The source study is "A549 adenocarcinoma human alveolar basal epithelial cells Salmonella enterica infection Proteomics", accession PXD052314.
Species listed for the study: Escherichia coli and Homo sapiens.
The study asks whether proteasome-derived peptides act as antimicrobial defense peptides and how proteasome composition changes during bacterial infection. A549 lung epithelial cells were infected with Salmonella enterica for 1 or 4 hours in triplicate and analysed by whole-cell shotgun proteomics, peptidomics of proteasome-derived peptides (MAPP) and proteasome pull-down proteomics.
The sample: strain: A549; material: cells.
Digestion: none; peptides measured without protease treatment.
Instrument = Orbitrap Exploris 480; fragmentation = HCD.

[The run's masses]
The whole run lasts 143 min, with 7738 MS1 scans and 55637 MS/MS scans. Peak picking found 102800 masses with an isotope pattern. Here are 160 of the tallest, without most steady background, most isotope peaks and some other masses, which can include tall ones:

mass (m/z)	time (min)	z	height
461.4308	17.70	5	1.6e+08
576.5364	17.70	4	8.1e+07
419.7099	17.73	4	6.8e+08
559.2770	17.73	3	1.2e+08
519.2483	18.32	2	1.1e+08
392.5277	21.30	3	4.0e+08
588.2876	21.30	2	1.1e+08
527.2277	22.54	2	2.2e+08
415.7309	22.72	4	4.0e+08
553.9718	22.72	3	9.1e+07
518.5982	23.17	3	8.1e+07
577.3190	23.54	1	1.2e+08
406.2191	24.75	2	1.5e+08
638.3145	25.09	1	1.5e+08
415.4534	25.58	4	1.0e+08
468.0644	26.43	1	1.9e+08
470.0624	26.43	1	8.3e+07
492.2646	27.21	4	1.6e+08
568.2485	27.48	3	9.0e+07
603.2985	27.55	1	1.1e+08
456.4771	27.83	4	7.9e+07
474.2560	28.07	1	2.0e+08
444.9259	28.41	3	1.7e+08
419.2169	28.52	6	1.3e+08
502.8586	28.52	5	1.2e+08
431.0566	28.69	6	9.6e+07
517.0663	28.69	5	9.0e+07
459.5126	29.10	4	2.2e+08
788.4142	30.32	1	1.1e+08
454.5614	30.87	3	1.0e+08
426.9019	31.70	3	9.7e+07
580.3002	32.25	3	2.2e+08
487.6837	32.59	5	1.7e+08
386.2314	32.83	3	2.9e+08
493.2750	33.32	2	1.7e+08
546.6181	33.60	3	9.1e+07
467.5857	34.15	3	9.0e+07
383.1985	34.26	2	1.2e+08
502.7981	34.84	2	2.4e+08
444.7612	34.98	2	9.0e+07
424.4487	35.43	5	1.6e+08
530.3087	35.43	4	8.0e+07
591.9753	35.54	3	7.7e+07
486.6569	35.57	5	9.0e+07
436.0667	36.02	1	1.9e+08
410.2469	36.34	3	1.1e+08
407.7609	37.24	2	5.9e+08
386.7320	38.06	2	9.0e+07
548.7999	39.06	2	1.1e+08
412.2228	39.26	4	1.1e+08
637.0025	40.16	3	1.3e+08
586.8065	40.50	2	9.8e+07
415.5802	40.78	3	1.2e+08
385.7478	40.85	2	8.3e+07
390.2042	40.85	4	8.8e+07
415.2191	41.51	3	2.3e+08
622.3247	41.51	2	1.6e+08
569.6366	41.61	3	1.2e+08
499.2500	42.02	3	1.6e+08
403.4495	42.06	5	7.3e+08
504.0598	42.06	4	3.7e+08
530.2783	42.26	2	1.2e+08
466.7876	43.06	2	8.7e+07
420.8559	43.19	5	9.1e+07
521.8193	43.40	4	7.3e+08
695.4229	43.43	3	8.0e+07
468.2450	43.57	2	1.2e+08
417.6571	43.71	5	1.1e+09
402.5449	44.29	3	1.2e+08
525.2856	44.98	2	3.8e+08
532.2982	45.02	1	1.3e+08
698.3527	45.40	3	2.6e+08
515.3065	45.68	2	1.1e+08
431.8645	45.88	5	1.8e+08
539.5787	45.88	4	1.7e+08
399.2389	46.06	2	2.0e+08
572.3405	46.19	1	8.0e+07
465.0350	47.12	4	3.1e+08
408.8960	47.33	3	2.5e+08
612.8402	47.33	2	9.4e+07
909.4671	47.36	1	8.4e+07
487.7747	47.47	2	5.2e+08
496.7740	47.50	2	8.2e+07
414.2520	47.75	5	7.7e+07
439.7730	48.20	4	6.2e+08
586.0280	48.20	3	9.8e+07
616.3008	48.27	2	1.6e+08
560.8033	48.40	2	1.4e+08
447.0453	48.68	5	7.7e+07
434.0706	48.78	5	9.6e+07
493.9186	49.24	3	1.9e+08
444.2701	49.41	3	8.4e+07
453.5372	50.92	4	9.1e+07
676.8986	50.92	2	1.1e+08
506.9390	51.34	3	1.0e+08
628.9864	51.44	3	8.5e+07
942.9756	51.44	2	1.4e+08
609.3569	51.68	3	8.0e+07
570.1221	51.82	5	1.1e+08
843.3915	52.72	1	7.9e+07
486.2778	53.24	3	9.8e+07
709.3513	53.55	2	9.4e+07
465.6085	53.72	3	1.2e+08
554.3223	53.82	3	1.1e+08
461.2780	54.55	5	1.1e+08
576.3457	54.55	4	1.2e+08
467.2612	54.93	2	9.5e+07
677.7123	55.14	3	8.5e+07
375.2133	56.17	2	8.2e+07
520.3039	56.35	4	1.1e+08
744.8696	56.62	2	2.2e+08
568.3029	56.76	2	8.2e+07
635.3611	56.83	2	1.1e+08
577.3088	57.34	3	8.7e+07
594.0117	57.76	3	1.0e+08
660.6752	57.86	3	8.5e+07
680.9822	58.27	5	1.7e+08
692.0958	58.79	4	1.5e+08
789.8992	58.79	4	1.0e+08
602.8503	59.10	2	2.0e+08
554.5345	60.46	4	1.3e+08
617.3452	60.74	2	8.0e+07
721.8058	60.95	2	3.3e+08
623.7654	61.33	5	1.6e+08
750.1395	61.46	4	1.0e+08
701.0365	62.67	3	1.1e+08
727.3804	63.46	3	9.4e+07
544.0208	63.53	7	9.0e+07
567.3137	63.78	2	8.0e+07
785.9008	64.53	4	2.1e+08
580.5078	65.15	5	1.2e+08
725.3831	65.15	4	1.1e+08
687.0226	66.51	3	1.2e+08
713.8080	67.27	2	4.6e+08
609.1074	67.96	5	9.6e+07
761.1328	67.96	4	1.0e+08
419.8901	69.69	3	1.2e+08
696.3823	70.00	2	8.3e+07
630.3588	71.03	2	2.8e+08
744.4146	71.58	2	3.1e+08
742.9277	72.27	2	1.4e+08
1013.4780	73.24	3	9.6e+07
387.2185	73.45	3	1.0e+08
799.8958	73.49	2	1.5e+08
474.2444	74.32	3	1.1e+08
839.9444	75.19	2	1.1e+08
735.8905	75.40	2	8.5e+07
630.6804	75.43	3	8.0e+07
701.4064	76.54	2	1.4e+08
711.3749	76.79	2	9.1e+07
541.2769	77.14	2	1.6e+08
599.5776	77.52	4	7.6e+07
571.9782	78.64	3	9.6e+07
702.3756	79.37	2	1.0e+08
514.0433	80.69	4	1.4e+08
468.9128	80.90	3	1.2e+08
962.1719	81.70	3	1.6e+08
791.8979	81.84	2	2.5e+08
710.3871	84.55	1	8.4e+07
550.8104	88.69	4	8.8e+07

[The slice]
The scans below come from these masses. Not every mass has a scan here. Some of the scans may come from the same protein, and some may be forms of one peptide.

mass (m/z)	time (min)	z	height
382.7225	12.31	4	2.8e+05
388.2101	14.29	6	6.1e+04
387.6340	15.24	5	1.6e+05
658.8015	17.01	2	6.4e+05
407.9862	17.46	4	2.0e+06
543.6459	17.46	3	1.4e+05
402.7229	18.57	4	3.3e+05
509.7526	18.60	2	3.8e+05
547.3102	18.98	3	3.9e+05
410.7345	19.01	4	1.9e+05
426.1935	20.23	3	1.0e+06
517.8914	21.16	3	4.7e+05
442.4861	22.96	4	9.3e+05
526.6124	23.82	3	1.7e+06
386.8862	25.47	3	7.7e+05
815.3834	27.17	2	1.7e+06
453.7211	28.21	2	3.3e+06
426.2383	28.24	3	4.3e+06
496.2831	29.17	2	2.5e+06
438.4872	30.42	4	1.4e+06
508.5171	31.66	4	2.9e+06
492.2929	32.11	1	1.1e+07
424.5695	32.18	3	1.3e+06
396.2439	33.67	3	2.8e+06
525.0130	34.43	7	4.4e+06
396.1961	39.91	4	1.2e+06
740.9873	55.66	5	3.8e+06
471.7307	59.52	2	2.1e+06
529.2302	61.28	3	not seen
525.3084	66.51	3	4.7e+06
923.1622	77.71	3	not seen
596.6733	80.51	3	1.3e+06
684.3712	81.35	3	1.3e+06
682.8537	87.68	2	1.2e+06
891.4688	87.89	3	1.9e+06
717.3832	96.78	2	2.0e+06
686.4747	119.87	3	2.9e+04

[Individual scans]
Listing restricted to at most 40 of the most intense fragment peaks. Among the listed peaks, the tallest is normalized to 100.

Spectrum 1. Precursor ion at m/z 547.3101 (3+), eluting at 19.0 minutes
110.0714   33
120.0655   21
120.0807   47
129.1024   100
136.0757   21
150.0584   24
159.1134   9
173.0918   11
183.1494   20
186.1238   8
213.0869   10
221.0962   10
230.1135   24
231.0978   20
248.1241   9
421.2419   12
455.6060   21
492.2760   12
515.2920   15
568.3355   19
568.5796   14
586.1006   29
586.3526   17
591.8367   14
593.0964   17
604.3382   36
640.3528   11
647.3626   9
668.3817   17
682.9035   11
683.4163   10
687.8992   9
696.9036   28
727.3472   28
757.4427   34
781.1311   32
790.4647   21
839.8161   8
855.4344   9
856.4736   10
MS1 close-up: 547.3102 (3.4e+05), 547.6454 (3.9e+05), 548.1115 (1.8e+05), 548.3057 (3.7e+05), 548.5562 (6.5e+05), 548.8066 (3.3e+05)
Call: LKKHGYEKPTPIQT
How sure: 90%
Source protein: Probable ATP-dependent RNA helicase DDX46 (DDX46, Q7L014)
Labelled peaks: 110.07 Imm-H, 696.90 b12²⁺, 230.11 y2-H2O, 136.08 Imm-Y, 120.07 y1, 231.10 y2-NH3, 591.84 b10²⁺, 856.47 b7, 248.12 y2, 687.90 b12-H2O²⁺

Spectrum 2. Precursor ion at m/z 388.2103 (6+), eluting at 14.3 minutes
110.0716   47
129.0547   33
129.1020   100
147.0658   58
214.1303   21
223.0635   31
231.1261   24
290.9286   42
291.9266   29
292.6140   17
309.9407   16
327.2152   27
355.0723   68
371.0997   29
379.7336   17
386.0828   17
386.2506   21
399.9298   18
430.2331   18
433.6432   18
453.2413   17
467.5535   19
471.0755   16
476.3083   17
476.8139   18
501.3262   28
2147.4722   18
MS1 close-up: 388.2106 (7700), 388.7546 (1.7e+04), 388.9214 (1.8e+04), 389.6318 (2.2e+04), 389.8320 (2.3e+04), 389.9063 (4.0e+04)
Call: no peptide assigned

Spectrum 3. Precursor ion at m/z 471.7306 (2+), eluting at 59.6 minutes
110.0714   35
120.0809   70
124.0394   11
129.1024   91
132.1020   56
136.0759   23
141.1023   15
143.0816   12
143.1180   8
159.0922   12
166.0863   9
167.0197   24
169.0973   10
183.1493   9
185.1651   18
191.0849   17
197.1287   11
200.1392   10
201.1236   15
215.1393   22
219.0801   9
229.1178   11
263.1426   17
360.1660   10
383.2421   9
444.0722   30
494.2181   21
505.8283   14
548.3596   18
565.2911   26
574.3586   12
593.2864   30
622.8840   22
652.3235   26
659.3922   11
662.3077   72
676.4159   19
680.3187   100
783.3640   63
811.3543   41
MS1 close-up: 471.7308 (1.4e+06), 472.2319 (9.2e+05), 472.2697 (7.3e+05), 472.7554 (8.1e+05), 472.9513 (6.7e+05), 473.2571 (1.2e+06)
Call: RCFSVSML
How sure: 98%
Source protein: Ubiquitin recognition factor in ER-associated degradation protein 1 (UFD1, Q92890)
Labelled peaks: 680.32 b6, 662.31 b6-H2O, 120.08 Imm-F, 783.36 a7, 132.10 y1, 811.35 b7, 593.29 b5, 652.32 a6, 565.29 a5, 494.22 b4, 263.14 y2

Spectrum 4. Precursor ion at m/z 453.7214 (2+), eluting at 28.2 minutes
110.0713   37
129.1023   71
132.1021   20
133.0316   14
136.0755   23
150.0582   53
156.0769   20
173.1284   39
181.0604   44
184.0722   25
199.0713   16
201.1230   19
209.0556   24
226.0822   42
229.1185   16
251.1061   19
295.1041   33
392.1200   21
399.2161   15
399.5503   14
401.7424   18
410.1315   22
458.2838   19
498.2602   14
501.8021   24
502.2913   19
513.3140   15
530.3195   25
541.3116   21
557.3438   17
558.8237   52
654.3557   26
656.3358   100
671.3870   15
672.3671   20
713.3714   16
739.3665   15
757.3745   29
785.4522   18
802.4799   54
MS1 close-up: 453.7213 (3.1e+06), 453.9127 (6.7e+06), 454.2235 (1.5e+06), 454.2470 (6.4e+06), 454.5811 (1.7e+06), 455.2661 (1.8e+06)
Call: AERALDTM
How sure: 85%
Source protein: Polyadenylate-binding protein 1 (PABPC1, P11940) (or a close relative)
Labelled peaks: 656.34 b6, 150.06 y1, 541.31 b5, 251.11 y2, 513.31 a5, 739.37 b7-H2O

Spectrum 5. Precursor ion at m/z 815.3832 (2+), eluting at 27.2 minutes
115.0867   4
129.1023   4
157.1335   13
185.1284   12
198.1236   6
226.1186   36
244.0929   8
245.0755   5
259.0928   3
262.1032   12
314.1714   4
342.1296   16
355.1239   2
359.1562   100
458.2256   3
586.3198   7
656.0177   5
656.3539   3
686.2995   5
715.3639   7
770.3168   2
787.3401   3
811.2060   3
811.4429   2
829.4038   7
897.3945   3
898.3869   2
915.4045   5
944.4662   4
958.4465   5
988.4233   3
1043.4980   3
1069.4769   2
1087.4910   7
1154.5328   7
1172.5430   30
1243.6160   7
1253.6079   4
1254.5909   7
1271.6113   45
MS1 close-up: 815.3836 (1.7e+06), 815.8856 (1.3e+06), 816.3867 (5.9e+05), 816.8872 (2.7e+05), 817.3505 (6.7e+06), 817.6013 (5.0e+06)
Call: ALEENETQKEVPQD
How sure: 99%
Source protein: Small ribosomal subunit protein mS23 (MRPS23, Q9Y3D9)
Labelled peaks: 359.16 y3, 1271.61 b11, 226.12 internal PQ, 1172.54 b10, 342.13 y3-NH3, 157.13 a2, 185.13 b2, 262.10 y2, 244.09 y2-H2O, 715.36 y6, 1154.53 b10-H2O, 1243.62 a11, 1254.59 b11-NH3, 198.12 internal PQ-CO, 686.30 b6, 915.40 b8, 245.08 y2-NH3, 314.17 b3, 1253.61 b11-H2O, 944.47 y8, 1043.50 b9, 458.23 y4, 787.34 b7, 259.09 internal EE, 897.39 b8-H2O, 770.32 b7-NH3, 898.39 b8-NH3

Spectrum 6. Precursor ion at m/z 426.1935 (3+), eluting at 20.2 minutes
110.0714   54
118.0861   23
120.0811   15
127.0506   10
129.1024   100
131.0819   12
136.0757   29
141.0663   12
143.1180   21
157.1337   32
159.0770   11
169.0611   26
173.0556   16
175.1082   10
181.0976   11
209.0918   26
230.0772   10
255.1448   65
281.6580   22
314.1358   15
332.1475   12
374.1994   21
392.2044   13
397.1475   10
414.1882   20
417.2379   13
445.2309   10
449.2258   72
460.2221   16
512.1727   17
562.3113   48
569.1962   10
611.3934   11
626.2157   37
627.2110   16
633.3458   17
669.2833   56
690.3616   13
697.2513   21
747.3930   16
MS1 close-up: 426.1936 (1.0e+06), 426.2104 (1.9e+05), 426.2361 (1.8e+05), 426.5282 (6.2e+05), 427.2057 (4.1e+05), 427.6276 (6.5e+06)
Call: QGGDGDGGALGHHV
How sure: 99%
Source protein: Septin-2 (SEPTIN2, Q15019)
Labelled peaks: 449.23 y4, 255.14 y2, 110.07 Imm-H, 562.31 y5, 626.22 b8-H2O, 169.06 b2-NH3, 118.09 y1, 281.66 y5²⁺, 697.25 b9-H2O, 374.20 y8²⁺, 633.35 y6, 512.17 b6-H2O, 173.06 internal GD, 747.39 y8, 460.22 y10²⁺, 392.20 y3, 690.36 y7, 332.15 internal GHH, 230.08 internal GGD, 397.15 b5-H2O, 445.23 internal LGHH, 569.20 b7-H2O

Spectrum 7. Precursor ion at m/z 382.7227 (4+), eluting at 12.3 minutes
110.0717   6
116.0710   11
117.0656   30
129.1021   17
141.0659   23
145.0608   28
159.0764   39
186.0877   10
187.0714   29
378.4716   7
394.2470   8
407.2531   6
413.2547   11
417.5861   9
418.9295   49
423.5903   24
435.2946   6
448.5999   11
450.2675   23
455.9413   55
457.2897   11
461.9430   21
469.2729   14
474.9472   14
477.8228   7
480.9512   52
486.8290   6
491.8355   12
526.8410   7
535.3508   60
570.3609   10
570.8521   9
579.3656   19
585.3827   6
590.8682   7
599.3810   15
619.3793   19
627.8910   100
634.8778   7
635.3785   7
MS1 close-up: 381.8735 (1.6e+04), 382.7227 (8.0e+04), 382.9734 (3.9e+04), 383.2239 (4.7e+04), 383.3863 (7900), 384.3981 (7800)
Call: SGEGQSLRKKGRKP
How sure: 99%
Source protein: Ubiquitin recognition factor in ER-associated degradation protein 1 (UFD1, Q92890)
Labelled peaks: 627.89 y11²⁺, 535.35 y9²⁺, 480.95 y13³⁺, 418.93 y11³⁺, 159.08 internal GE-CO, 117.07 a2, 187.07 internal GE, 145.06 b2, 461.94 y12³⁺, 619.38 y11-NH3²⁺, 599.38 y10²⁺, 491.84 y8²⁺, 116.07 y1, 457.29 y4, 186.09 internal GQ, 526.84 y9-NH3²⁺, 590.87 y10-NH3²⁺, 435.29 y7²⁺, 585.38 y5

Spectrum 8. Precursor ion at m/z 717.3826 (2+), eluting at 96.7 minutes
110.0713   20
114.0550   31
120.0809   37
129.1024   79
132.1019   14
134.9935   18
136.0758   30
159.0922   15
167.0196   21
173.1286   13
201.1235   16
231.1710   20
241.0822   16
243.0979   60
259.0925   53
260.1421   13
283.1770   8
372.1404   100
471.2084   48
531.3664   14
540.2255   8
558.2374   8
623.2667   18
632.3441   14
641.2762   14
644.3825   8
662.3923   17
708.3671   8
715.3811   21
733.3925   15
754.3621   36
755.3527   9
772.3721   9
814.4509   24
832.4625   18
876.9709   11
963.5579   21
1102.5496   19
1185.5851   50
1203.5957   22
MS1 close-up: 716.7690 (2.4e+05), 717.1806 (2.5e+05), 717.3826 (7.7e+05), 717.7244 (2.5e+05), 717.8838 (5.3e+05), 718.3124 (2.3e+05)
Call: [Acetyl]-AEEVSTLMKATVL
How sure: 99%
Source protein: 7-methylguanosine phosphate-specific 5'-nucleotidase (NT5C3B, Q969T7)
Labelled peaks: 372.14 b3, 243.10 b2, 259.09 internal EE, 1185.59 b11-H2O, 471.21 b4, 754.36 b7-H2O, 114.06 b1, 1203.60 b11, 963.56 y9, 231.17 y2, 1102.55 b10, 662.39 y6, 241.08 internal EE-H2O, 201.12 internal TV, 132.10 y1, 641.28 b6-H2O, 173.13 internal TV-CO, 260.14 internal MK, 772.37 b7, 540.23 b5-H2O, 558.24 b5, 644.38 y6-H2O

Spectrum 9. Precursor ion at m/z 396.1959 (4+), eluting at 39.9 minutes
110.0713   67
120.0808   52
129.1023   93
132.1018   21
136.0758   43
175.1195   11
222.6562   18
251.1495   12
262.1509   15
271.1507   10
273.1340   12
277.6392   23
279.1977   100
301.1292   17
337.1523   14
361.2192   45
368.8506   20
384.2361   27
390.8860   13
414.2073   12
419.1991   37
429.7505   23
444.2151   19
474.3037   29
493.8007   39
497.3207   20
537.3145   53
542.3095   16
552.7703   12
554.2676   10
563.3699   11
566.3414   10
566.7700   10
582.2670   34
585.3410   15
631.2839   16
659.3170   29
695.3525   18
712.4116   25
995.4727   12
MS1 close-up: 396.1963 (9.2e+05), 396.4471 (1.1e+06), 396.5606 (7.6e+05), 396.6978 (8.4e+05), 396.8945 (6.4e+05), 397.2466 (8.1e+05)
Call: FRDYLHYHIKCS
How sure: 99%
Source protein: Actin-related protein 2/3 complex subunit 2 (ARPC2, O15144)
Labelled peaks: 110.07 Imm-H, 120.08 Imm-F, 136.08 Imm-Y, 419.20 b3, 582.27 b4, 444.22 y7²⁺, 695.35 b5, 631.28 y10-NH3²⁺, 542.31 internal YHIK, 337.15 y3, 995.47 b7, 566.77 b8²⁺

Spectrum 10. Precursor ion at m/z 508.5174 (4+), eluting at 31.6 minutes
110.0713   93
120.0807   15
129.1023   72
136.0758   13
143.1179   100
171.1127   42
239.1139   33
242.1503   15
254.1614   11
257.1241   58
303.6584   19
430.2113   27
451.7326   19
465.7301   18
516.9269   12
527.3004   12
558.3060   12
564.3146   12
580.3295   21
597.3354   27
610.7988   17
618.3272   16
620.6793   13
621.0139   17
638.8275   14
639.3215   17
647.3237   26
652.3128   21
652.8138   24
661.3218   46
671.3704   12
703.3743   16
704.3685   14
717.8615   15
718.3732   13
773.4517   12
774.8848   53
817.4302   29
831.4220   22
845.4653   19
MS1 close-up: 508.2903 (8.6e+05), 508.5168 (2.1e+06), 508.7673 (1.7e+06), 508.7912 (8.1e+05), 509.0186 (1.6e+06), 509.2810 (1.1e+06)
Call: PRHTNASARDNTINLIHT
How sure: 90%
Source protein: Actin-related protein 2/3 complex subunit 2 (ARPC2, O15144)
Labelled peaks: 110.07 Imm-H, 257.12 y2, 774.88 b14²⁺, 661.32 b12²⁺, 239.11 y2-H2O, 597.34 y5, 652.81 b12-NH3²⁺, 831.42 b15²⁺, 652.31 b12-H2O²⁺, 303.66 b5²⁺, 610.80 b11²⁺, 717.86 b13²⁺, 242.15 y4²⁺, 704.37 y13-H2O²⁺, 516.93 b14³⁺, 254.16 b2

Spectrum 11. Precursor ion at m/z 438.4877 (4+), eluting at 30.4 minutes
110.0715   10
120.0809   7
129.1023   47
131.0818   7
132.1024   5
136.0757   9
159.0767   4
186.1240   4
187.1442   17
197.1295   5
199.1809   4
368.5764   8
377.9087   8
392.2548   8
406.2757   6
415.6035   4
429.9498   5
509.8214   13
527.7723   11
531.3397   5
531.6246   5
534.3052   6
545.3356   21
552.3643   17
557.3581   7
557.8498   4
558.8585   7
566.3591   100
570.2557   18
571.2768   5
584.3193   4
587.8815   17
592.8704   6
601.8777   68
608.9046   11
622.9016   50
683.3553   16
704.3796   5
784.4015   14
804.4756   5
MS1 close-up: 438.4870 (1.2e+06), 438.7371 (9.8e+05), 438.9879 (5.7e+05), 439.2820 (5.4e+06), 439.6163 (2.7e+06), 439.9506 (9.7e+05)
Call: GTGKHGTSLKTLYRTM
How sure: 90%
Source protein: Oxidation resistance protein 1 (OXR1, Q8N573)
Labelled peaks: 683.36 y5, 784.40 y6, 110.07 Imm-H, 136.08 Imm-Y, 131.08 a2, 704.38 y12²⁺, 531.62 y14³⁺, 159.08 b2

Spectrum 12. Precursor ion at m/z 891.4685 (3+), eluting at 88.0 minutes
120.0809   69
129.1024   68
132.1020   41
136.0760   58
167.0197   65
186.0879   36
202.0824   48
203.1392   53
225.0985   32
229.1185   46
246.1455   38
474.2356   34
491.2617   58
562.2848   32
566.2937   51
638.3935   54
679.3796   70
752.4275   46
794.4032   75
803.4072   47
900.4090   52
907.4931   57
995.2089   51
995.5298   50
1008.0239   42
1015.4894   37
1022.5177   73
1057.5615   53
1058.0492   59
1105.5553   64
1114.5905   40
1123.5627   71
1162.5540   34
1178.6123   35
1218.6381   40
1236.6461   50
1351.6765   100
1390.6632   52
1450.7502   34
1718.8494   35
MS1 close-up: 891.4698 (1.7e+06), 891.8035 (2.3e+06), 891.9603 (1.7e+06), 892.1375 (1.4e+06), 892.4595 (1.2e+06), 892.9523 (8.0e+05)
Call: SKFQPQSPDFLDITNPKAVLENAL
How sure: 90%
Source protein: Ubiquitin recognition factor in ER-associated degradation protein 1 (UFD1, Q92890)
Labelled peaks: 120.08 Imm-F, 491.26 b4, 203.14 y2, 1390.66 b12, 803.41 b7, 1008.02 b18²⁺, 132.10 y1, 1015.49 b9, 1718.85 b15, 1178.61 b21²⁺, 474.24 b4-NH3, 1162.55 b10
Looks chimeric with: SHIDLIDLDTIDVSNL, 2+, precursor 891.96. Ions: 225.10 b2, 246.15 y2, 566.29 b5, 679.38 b6, 794.40 b7, 907.49 b8, 1022.52 b9, 1123.56 b10, 1236.65 b11, 1351.68 b12, 1450.75 b13

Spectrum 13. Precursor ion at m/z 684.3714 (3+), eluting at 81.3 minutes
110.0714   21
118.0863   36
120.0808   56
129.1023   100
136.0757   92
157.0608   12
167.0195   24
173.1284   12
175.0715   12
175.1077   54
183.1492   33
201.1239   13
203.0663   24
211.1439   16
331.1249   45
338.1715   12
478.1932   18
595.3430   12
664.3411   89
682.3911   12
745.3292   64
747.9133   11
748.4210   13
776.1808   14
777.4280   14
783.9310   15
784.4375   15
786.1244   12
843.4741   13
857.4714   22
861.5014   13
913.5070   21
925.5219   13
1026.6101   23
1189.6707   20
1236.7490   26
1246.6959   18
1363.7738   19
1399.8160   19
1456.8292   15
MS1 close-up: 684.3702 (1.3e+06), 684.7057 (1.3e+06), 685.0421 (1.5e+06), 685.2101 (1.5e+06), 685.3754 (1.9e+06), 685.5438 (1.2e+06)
Call: SDQFPLPLKERLAAFYGV
How sure: 99%
Source protein: Transportin-1 (TNPO1, Q92973)
Labelled peaks: 136.08 Imm-Y, 120.08 Imm-F, 175.11 y2, 331.12 b3, 118.09 y1, 183.15 internal PL-CO, 203.07 b2, 857.47 b15²⁺, 1363.77 y12, 478.19 b4, 211.14 internal PL, 784.44 b14²⁺ 13C, 783.93 b14²⁺, 748.42 b13²⁺, 175.07 a2, 338.17 y3, 682.39 y12²⁺

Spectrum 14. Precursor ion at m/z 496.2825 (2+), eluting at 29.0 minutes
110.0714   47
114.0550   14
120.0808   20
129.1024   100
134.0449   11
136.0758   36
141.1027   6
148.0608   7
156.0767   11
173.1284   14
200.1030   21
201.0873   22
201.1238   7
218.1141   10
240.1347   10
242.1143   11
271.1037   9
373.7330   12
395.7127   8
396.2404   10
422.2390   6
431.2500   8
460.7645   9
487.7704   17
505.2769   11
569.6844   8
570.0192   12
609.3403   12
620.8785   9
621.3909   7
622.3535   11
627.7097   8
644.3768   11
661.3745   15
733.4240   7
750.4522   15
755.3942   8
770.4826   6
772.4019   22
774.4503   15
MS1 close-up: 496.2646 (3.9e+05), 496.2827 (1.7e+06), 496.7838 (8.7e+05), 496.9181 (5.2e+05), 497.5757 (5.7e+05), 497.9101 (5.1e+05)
Call: [Acetyl]-AQKKYLQA
How sure: 99%
Source protein: NEDD8 ultimate buster 1 (NUB1, Q9Y5A7)
Labelled peaks: 136.08 Imm-Y, 201.09 y2-NH3, 200.10 y2-H2O, 487.77 parent-NH3²⁺, 661.37 b5, 774.45 b6, 750.45 y6, 114.06 b1, 622.35 y5, 242.11 b2, 218.11 y2, 431.25 y7-NH3²⁺, 733.42 y6-NH3

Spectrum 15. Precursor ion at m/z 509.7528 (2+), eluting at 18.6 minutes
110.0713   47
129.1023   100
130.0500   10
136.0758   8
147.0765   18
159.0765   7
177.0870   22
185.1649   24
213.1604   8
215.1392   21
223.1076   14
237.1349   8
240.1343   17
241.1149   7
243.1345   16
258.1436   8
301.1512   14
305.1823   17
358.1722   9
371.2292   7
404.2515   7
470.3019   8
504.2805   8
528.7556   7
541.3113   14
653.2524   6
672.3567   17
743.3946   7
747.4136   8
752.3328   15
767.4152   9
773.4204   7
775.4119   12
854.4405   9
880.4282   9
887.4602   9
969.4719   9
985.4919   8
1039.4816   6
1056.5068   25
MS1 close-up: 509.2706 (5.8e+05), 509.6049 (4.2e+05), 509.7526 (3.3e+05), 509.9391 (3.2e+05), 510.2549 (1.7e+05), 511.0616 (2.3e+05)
Call: MNKSLSGPGQ
How sure: 90%
Source protein: Actin-related protein 2/3 complex subunit 3 (ARPC3, O15145)
Labelled peaks: 147.08 y1, 301.15 y3, 130.05 y1-NH3, 887.46 y9, 358.17 y4, 773.42 y8
Looks chimeric with: KELVSDANQHVKSA, 3+, precursor 509.27. Ions: 177.09 y2, 258.14 b2, 305.18 y3, 371.23 b3, 404.25 y4, 541.31 y5, 672.36 b6, 743.39 b7, 969.47 y9, 985.49 b9, 1056.51 y10

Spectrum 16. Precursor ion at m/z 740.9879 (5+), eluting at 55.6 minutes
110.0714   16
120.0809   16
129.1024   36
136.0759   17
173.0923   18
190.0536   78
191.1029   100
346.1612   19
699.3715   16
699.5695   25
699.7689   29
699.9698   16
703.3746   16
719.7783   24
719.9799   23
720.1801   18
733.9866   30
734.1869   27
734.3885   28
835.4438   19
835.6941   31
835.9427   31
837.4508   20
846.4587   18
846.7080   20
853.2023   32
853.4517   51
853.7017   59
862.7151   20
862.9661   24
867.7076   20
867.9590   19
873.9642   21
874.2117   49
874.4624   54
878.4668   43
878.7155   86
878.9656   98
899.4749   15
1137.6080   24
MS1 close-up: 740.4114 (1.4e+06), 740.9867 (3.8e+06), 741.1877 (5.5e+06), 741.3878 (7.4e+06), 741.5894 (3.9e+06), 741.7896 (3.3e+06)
Call: unidentified

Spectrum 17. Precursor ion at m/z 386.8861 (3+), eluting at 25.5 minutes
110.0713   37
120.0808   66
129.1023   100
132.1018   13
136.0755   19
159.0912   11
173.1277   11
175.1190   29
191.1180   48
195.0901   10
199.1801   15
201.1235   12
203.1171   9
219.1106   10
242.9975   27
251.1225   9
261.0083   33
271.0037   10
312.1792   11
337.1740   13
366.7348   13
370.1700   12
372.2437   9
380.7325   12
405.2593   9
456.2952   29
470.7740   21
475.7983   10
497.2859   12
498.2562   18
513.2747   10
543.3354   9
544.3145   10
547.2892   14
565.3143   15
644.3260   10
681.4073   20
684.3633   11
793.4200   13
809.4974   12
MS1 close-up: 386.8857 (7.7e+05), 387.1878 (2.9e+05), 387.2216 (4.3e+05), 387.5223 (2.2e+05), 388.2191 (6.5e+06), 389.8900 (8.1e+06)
Call: AFMKAIHNKV
How sure: 99%
Source protein: Septin-2 (SEPTIN2, Q15019)
Labelled peaks: 120.08 Imm-F, 191.12 a2, 110.07 Imm-H, 470.77 y8²⁺, 681.41 y6, 809.50 y7, 497.29 y4, 219.11 b2, 544.31 y9²⁺, 405.26 y7²⁺

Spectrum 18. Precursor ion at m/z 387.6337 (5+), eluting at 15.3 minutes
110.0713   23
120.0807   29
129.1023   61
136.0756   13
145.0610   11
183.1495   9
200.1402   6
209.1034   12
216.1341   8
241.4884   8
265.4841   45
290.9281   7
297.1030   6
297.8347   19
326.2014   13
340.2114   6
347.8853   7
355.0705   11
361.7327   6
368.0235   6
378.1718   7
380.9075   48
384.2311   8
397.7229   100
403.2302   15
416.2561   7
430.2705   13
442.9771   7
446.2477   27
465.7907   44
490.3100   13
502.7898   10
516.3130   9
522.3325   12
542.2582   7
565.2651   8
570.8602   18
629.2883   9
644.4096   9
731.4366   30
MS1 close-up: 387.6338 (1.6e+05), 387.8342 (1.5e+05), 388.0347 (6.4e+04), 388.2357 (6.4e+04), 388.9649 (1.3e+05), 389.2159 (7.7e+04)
Call: RKTRHDPLAKSKIERV
How sure: 99%
Source protein: Small ribosomal subunit protein mS26 (MRPS26, Q9BYN8)
Labelled peaks: 397.72 b6²⁺, 380.91 y10³⁺, 265.48 b6³⁺, 465.79 y8²⁺, 731.44 y6, 446.25 b7²⁺, 110.07 Imm-H, 297.83 b7³⁺, 570.86 y10²⁺, 403.23 y3, 430.27 y7²⁺, 522.33 y9²⁺, 502.79 b8²⁺, 516.31 y4, 644.41 y5, 384.23 parent-NH3⁵⁺, 216.13 internal KS, 200.14 internal AK, 340.21 b5²⁺

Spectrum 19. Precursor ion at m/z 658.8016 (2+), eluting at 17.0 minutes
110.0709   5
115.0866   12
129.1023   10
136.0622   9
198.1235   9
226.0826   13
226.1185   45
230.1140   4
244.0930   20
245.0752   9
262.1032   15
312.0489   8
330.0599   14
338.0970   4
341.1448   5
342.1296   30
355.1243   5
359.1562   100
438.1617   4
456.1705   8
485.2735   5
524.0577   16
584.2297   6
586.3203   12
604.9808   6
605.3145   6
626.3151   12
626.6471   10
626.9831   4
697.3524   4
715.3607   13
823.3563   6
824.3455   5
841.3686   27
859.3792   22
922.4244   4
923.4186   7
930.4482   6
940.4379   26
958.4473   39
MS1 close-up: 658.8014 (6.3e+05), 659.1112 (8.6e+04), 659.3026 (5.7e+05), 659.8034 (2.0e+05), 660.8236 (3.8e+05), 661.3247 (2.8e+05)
Compared with scan 5, this peptide measures about 313.16 Da lighter. Recurring here: scan 5's y2, y3 and y6. Moved by the same mass: scan 5's b10 to 859.38 (b7 here), b11 to 958.45 (b8 here).
Call: ENETQKEVPQD
How sure: 99%
Source protein: Small ribosomal subunit protein mS23 (MRPS23, Q9Y3D9)
Labelled peaks: 359.16 y3, 226.12 internal PQ, 958.45 b8, 342.13 y3-NH3, 841.37 b7-H2O, 940.44 b8-H2O, 859.38 b7, 244.09 b2, 262.10 y2, 226.08 b2-H2O, 715.36 y6, 198.12 internal PQ-CO, 245.08 y2-NH3, 456.17 b4-H2O, 930.45 a8, 584.23 b5-H2O, 485.27 internal QKEV, 341.14 y3-H2O, 355.12 b3-H2O, 230.11 internal TQ, 697.35 y6-H2O

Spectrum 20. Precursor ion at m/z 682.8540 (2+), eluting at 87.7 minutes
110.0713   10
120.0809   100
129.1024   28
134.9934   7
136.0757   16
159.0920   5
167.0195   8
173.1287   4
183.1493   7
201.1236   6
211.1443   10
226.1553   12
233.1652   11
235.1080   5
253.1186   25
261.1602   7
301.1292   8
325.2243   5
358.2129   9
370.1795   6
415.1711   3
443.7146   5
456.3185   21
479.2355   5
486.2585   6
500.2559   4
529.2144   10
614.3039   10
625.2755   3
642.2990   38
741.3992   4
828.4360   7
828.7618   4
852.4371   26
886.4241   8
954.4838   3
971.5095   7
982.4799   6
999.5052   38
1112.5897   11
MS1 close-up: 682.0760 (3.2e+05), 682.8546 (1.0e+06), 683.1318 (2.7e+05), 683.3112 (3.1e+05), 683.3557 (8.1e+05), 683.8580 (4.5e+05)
Call: YHNNIPLFIFS
How sure: 98%
Source protein: 7-methylguanosine phosphate-specific 5'-nucleotidase (NT5C3B, Q969T7)
Labelled peaks: 120.08 Imm-F, 999.51 b8, 642.30 b5, 852.44 b7, 253.12 y2, 136.08 Imm-Y, 233.17 internal LF-CO, 1112.59 b9, 529.21 b4, 110.07 Imm-H, 211.14 internal IP, 614.30 a5, 358.21 internal PLF, 301.13 b2, 183.15 internal IP-CO, 971.51 a8, 261.16 internal LF, 370.18 b6²⁺, 982.48 b8-NH3, 235.11 y2-H2O, 479.24 internal HNNI, 500.26 b8²⁺, 625.28 b5-NH3, 415.17 b3

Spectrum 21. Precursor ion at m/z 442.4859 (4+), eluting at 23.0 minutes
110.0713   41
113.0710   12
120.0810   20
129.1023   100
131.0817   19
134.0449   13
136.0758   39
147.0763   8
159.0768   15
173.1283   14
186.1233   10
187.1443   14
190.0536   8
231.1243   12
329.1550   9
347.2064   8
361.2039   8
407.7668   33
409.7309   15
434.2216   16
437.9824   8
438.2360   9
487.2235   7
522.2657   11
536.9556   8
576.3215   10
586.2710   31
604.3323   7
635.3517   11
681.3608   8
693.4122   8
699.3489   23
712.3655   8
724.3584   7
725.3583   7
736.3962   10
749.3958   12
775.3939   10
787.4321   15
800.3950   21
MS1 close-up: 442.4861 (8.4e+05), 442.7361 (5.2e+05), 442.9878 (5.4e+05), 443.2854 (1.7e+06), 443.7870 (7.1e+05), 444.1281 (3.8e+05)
Relative to scan 11, this peptide measures about 15.99 Da heavier. Shared peaks include that scan's b2. Shifted by that mass, divided by the ion's charge: that scan's y5 to 699.35, y6 to 800.40, y12²⁺ to 712.37, y14³⁺ to 536.96.
Call: GTGKHGTSLKTLYRTM[Oxidation]
How sure: 90%
Source protein: Oxidation resistance protein 1 (OXR1, Q8N573)
Labelled peaks: 110.07 Imm-H, 136.08 Imm-Y, 586.27 y4, 699.35 y5, 800.40 y6, 131.08 a2, 159.08 b2, 635.35 y5-CH4SO, 522.27 y4-CH4SO, 736.40 y6-CH4SO, 438.24 parent-NH3⁴⁺, 536.96 y14³⁺, 437.98 parent-H2O⁴⁺, 712.37 y12²⁺

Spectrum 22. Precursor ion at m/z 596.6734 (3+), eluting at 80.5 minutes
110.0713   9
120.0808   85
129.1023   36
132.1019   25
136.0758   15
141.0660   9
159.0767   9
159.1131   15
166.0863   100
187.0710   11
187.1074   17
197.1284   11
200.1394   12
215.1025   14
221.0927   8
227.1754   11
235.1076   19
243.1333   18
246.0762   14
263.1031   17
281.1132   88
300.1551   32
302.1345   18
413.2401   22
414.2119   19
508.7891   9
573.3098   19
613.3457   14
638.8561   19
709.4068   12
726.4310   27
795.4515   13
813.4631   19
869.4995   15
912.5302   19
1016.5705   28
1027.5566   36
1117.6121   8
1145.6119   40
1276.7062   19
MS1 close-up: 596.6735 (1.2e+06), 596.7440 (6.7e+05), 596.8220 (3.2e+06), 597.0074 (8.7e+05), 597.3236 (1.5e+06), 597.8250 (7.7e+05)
Call: ADLLVPTKARFPAFEL
How sure: 90%
Source protein: Glutathione S-transferase LANCL1 (LANCL1, O43813)
Labelled peaks: 120.08 Imm-F, 300.16 b3, 132.10 y1, 413.24 b4, 638.86 y11²⁺, 1276.71 y11, 243.13 y2-H2O, 187.07 b2, 159.08 a2
Looks chimeric with: AKLNWLSVDF, 2+, precursor 596.82. Ions: 166.09 y1, 200.14 b2, 281.11 y2, 613.35 b5, 726.43 b6, 813.46 b7, 912.53 b8, 1027.56 b9

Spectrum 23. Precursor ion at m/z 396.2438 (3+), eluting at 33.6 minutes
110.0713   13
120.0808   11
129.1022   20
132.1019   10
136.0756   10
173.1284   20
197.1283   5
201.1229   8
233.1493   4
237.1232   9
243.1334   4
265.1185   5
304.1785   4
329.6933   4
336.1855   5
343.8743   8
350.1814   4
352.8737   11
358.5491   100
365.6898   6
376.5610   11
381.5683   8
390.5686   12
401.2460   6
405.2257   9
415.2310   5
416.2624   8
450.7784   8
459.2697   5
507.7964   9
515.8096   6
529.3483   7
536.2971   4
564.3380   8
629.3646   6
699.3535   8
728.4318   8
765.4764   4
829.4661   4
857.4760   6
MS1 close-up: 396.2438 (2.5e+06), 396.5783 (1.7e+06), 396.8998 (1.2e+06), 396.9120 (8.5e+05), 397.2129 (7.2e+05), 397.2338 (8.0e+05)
Call: RFTPRIQRL
How sure: 99%
Source protein: Lysine-specific demethylase 5C (KDM5C, P41229)
Labelled peaks: 390.57 parent-NH3³⁺, 120.08 Imm-F, 132.10 y1, 405.23 b3, 416.26 y3, 529.35 y4, 515.81 y8²⁺, 243.13 b4-NH3²⁺, 304.18 b2, 765.48 y6-NH3, 329.69 b5²⁺

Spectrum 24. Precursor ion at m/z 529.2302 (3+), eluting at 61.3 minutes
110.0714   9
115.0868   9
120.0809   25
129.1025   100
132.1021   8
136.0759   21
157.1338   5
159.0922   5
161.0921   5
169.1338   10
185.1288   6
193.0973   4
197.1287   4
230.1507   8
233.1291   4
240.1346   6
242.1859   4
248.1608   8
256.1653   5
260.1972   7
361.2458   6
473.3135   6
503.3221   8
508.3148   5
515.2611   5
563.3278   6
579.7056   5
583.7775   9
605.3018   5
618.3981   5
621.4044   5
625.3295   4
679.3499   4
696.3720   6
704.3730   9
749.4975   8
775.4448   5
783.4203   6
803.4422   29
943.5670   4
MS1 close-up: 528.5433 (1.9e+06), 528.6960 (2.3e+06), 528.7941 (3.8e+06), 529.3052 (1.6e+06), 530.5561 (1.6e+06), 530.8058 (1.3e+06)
Call: unidentified

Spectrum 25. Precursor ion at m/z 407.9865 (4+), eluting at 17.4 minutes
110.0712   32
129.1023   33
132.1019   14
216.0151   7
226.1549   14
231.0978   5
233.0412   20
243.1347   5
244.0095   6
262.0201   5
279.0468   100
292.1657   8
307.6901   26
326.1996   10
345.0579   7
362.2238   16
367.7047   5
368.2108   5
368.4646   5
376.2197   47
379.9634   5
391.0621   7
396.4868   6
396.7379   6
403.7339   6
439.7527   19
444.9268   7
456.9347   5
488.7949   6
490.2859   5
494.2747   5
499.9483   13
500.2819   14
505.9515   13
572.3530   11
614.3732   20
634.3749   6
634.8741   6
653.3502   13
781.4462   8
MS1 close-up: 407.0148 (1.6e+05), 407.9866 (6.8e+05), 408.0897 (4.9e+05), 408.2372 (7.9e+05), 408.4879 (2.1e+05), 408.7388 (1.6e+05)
Call: RSLTRHPKYKTEL
How sure: 99%
Source protein: mRNA decay activator protein ZFP36L1 (ZFP36L1, Q07352) (or a close relative)
Labelled peaks: 376.22 b6²⁺, 110.07 Imm-H, 307.69 b5²⁺, 614.37 b5, 439.75 y7²⁺, 500.28 b12³⁺ 13C, 226.15 internal PK, 132.10 y1, 499.95 b12³⁺, 653.35 y5, 326.20 b8³⁺, 781.45 y6, 292.17 internal KY, 634.87 b10²⁺ 13C, 634.37 b10²⁺, 488.79 b8²⁺, 403.73 parent-NH3⁴⁺, 243.13 y2-H2O, 231.10 internal TE, 490.29 y4, 367.70 b6-NH3²⁺, 456.93 b11³⁺

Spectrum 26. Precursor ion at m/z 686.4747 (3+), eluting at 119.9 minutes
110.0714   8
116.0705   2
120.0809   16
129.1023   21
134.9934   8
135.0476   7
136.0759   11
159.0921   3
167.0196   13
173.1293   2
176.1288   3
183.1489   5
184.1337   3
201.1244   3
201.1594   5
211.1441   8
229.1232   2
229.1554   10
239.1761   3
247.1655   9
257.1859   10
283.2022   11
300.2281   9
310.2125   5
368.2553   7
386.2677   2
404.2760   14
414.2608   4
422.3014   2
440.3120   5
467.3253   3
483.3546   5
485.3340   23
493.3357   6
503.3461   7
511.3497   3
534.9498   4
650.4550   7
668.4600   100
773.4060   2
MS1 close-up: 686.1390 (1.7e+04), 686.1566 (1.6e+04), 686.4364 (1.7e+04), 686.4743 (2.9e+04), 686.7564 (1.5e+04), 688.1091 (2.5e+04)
Call: no confident match

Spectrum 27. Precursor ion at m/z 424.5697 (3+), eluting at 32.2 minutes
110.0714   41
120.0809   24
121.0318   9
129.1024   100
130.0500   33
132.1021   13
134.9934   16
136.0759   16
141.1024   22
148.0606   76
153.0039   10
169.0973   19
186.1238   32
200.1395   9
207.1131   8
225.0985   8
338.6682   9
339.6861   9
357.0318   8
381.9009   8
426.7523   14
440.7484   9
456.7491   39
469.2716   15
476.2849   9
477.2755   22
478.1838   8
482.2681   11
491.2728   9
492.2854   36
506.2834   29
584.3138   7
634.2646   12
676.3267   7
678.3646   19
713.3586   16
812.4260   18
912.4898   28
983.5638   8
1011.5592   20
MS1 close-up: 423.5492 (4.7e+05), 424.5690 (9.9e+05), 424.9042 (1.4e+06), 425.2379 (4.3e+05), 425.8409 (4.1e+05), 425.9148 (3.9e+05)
Call: unknown

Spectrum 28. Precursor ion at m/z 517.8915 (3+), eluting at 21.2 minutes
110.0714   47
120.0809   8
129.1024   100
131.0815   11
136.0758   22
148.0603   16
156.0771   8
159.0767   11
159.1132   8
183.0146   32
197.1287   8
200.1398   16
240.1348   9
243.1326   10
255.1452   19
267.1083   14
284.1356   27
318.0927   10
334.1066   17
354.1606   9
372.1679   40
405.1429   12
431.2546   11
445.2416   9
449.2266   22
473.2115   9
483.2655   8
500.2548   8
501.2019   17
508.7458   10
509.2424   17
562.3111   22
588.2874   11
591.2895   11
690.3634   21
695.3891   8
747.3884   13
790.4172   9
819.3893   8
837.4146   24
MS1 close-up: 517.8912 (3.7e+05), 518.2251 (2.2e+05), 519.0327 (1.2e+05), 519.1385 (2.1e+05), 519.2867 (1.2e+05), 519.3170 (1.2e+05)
Compared with scan 6, the neutral mass is about 275.09 Da heavier. The peaks in common include that scan's y2, y4, y5, y7 and y8.
Call: QM[Oxidation]QGGDGDGGALGHHV
How sure: 90%
Source protein: Septin-2 (SEPTIN2, Q15019)
Labelled peaks: 110.07 Imm-H, 562.31 y5, 449.23 y4, 690.36 y7, 255.15 y2, 747.39 y8

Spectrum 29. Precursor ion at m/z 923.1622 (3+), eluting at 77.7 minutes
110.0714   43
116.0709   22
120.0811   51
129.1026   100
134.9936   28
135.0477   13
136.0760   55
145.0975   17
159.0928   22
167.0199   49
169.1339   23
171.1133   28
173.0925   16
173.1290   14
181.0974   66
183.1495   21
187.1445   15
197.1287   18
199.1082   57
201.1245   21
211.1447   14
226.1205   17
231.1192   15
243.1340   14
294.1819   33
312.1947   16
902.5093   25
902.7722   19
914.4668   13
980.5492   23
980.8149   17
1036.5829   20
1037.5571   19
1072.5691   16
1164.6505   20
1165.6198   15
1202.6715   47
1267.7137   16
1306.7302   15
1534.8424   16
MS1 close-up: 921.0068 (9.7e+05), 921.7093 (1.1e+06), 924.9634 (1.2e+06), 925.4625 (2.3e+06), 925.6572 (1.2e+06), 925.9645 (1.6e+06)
Call: no confident match

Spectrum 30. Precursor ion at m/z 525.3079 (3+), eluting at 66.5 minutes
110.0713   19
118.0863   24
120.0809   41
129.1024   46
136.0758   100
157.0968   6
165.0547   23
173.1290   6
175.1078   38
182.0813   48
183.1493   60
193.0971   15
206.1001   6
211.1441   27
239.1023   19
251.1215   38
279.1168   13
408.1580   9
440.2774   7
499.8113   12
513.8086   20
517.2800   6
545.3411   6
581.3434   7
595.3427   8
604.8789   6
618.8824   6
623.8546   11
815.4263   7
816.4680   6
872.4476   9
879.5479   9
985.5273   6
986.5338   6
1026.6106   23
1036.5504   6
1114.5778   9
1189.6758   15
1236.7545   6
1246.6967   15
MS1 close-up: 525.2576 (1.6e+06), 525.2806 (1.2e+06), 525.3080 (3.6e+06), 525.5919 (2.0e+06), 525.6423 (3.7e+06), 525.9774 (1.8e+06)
Relative to scan 13, this peptide measures about 477.19 Da lighter. Recurring here: scan 13's y1 and y2. Shifted by that mass, divided by the ion's charge: scan 13's b14²⁺ to 545.34 (b10²⁺ here), b15²⁺ to 618.88 (b11²⁺ here).
Call: PLPLKERLAAFYGV
How sure: 90%
Source protein: Transportin-1 (TNPO1, Q92973)
Labelled peaks: 136.08 Imm-Y, 183.15 a2, 120.08 Imm-F, 175.11 y2, 211.14 b2, 118.09 y1, 545.34 b10²⁺, 618.88 b11²⁺, 1236.75 b11, 157.10 y2-H2O

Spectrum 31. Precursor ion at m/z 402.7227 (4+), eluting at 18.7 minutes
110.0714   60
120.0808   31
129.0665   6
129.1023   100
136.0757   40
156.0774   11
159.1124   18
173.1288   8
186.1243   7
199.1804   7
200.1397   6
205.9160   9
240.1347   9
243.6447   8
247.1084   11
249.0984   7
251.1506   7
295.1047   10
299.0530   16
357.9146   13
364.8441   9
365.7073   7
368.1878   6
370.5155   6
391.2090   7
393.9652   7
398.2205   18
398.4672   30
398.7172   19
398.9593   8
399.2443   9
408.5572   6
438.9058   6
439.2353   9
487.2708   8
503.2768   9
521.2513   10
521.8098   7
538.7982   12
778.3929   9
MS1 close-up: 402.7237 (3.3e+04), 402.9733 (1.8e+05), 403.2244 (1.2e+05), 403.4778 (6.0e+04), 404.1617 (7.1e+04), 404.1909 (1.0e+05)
Call: QKGAFAKVKESQRM
How sure: 90%
Source protein: Sorting nexin-33 (SNX33, Q8WV41)
Labelled peaks: 120.08 b2-H2O²⁺, 398.47 parent-NH3⁴⁺, 398.72 parent-NH3⁴⁺ 13C, 398.22 parent-H2O⁴⁺, 538.80 y9²⁺, 521.25 y4, 778.39 y6, 503.28 y8²⁺, 240.13 b2-NH3, 439.24 y7²⁺, 408.56 y10³⁺, 368.19 b4-NH3

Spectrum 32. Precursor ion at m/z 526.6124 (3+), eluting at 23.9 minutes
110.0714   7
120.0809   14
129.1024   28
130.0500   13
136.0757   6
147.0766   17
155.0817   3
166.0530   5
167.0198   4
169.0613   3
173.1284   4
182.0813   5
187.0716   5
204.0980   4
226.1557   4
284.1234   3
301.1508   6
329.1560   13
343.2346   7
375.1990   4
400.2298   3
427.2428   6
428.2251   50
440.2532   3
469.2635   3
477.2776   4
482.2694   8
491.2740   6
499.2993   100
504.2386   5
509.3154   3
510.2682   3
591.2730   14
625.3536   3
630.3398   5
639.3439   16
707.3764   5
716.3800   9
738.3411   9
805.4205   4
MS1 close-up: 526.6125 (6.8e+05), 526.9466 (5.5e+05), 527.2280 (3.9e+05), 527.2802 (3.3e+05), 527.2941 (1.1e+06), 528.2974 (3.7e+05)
Call: KRQFMNKSLSGPGQ
How sure: 90%
Source protein: Actin-related protein 2/3 complex subunit 3 (ARPC3, O15145)
Labelled peaks: 147.08 y1, 639.34 b11²⁺, 120.08 Imm-F, 130.05 y1-NH3, 716.38 b13²⁺, 301.15 y3, 630.34 b11-H2O²⁺, 707.38 b13-H2O²⁺, 187.07 y2-NH3, 204.10 y2, 805.42 b6, 284.12 y3-NH3

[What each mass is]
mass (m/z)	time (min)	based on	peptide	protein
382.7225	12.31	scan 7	SGEGQSLRKKGRKP	UFD1
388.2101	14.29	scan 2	unlabelled	-
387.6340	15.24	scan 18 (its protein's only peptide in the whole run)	RKTRHDPLAKSKIERV	MRPS26 (rests on one peptide)
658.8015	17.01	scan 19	ENETQKEVPQD	MRPS23
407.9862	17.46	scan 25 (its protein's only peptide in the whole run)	RSLTRHPKYKTEL	ZFP36L1 (or a close relative) (rests on one peptide)
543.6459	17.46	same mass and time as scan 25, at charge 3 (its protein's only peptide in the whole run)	RSLTRHPKYKTEL	ZFP36L1 (or a close relative) (rests on one peptide)
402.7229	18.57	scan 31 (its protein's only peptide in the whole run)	QKGAFAKVKESQRM	SNX33 (rests on one peptide)
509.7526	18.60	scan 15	MNKSLSGPGQ	ARPC3
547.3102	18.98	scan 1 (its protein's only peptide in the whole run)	LKKHGYEKPTPIQT	DDX46 (rests on one peptide)
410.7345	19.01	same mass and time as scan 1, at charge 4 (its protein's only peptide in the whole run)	LKKHGYEKPTPIQT	DDX46 (rests on one peptide)
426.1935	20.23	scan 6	QGGDGDGGALGHHV	SEPTIN2
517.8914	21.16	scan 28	QM[Oxidation]QGGDGDGGALGHHV	SEPTIN2
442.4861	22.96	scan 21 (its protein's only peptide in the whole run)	GTGKHGTSLKTLYRTM[Oxidation]	OXR1 (rests on one peptide)
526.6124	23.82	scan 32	KRQFMNKSLSGPGQ	ARPC3
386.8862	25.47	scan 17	AFMKAIHNKV	SEPTIN2
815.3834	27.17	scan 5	ALEENETQKEVPQD	MRPS23
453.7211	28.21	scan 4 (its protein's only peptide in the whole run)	AERALDTM	PABPC1 (or a close relative) (rests on one peptide)
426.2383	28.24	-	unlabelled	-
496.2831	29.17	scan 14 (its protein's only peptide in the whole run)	[Acetyl]-AQKKYLQA	NUB1 (rests on one peptide)
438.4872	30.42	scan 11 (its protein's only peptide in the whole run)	GTGKHGTSLKTLYRTM	OXR1 (rests on one peptide)
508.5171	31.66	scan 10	PRHTNASARDNTINLIHT	ARPC2
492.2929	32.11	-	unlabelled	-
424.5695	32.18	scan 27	unlabelled	-
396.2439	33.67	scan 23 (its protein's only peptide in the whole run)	RFTPRIQRL	KDM5C (rests on one peptide)
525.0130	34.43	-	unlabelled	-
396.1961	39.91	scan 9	FRDYLHYHIKCS	ARPC2
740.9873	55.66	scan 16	unlabelled	-
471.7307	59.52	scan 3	RCFSVSML	UFD1
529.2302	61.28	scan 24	unlabelled	-
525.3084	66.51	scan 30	PLPLKERLAAFYGV	TNPO1
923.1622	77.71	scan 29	unlabelled	-
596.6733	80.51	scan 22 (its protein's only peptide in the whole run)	ADLLVPTKARFPAFEL	LANCL1 (rests on one peptide)
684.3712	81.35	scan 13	SDQFPLPLKERLAAFYGV	TNPO1
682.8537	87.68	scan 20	YHNNIPLFIFS	NT5C3B
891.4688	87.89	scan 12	SKFQPQSPDFLDITNPKAVLENAL	UFD1
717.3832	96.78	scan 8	[Acetyl]-AEEVSTLMKATVL	NT5C3B
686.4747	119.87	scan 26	unlabelled	-

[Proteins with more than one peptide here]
- Scans 3, 7 and 12: 3 peptides of Ubiquitin recognition factor in ER-associated degradation protein 1 (UFD1, Q92890). These scans cover residues 24-31, 123-146 and 294-307 of its 307 residues.
- Scans 5 and 19: 2 peptides of Small ribosomal subunit protein mS23 (MRPS23, Q9Y3D9). These scans cover residues 161-174 of its 190 residues.
- Scans 6, 17 and 28: 3 peptides of Septin-2 (SEPTIN2, Q15019). These scans cover residues 166-175 and 346-361 of its 361 residues.
- Scans 8 and 20: 2 peptides of 7-methylguanosine phosphate-specific 5'-nucleotidase (NT5C3B, Q969T7). These scans cover residues 2-14 and 146-156 of its 300 residues.
- Scans 9 and 10: 2 peptides of Actin-related protein 2/3 complex subunit 2 (ARPC2, O15144). These scans cover residues 229-258 of its 300 residues.
- Scans 13 and 30: 2 peptides of Transportin-1 (TNPO1, Q92973). These scans cover residues 881-898 of its 898 residues.
- Scans 15 and 32: 2 peptides of Actin-related protein 2/3 complex subunit 3 (ARPC3, O15145). These scans cover residues 165-178 of its 178 residues.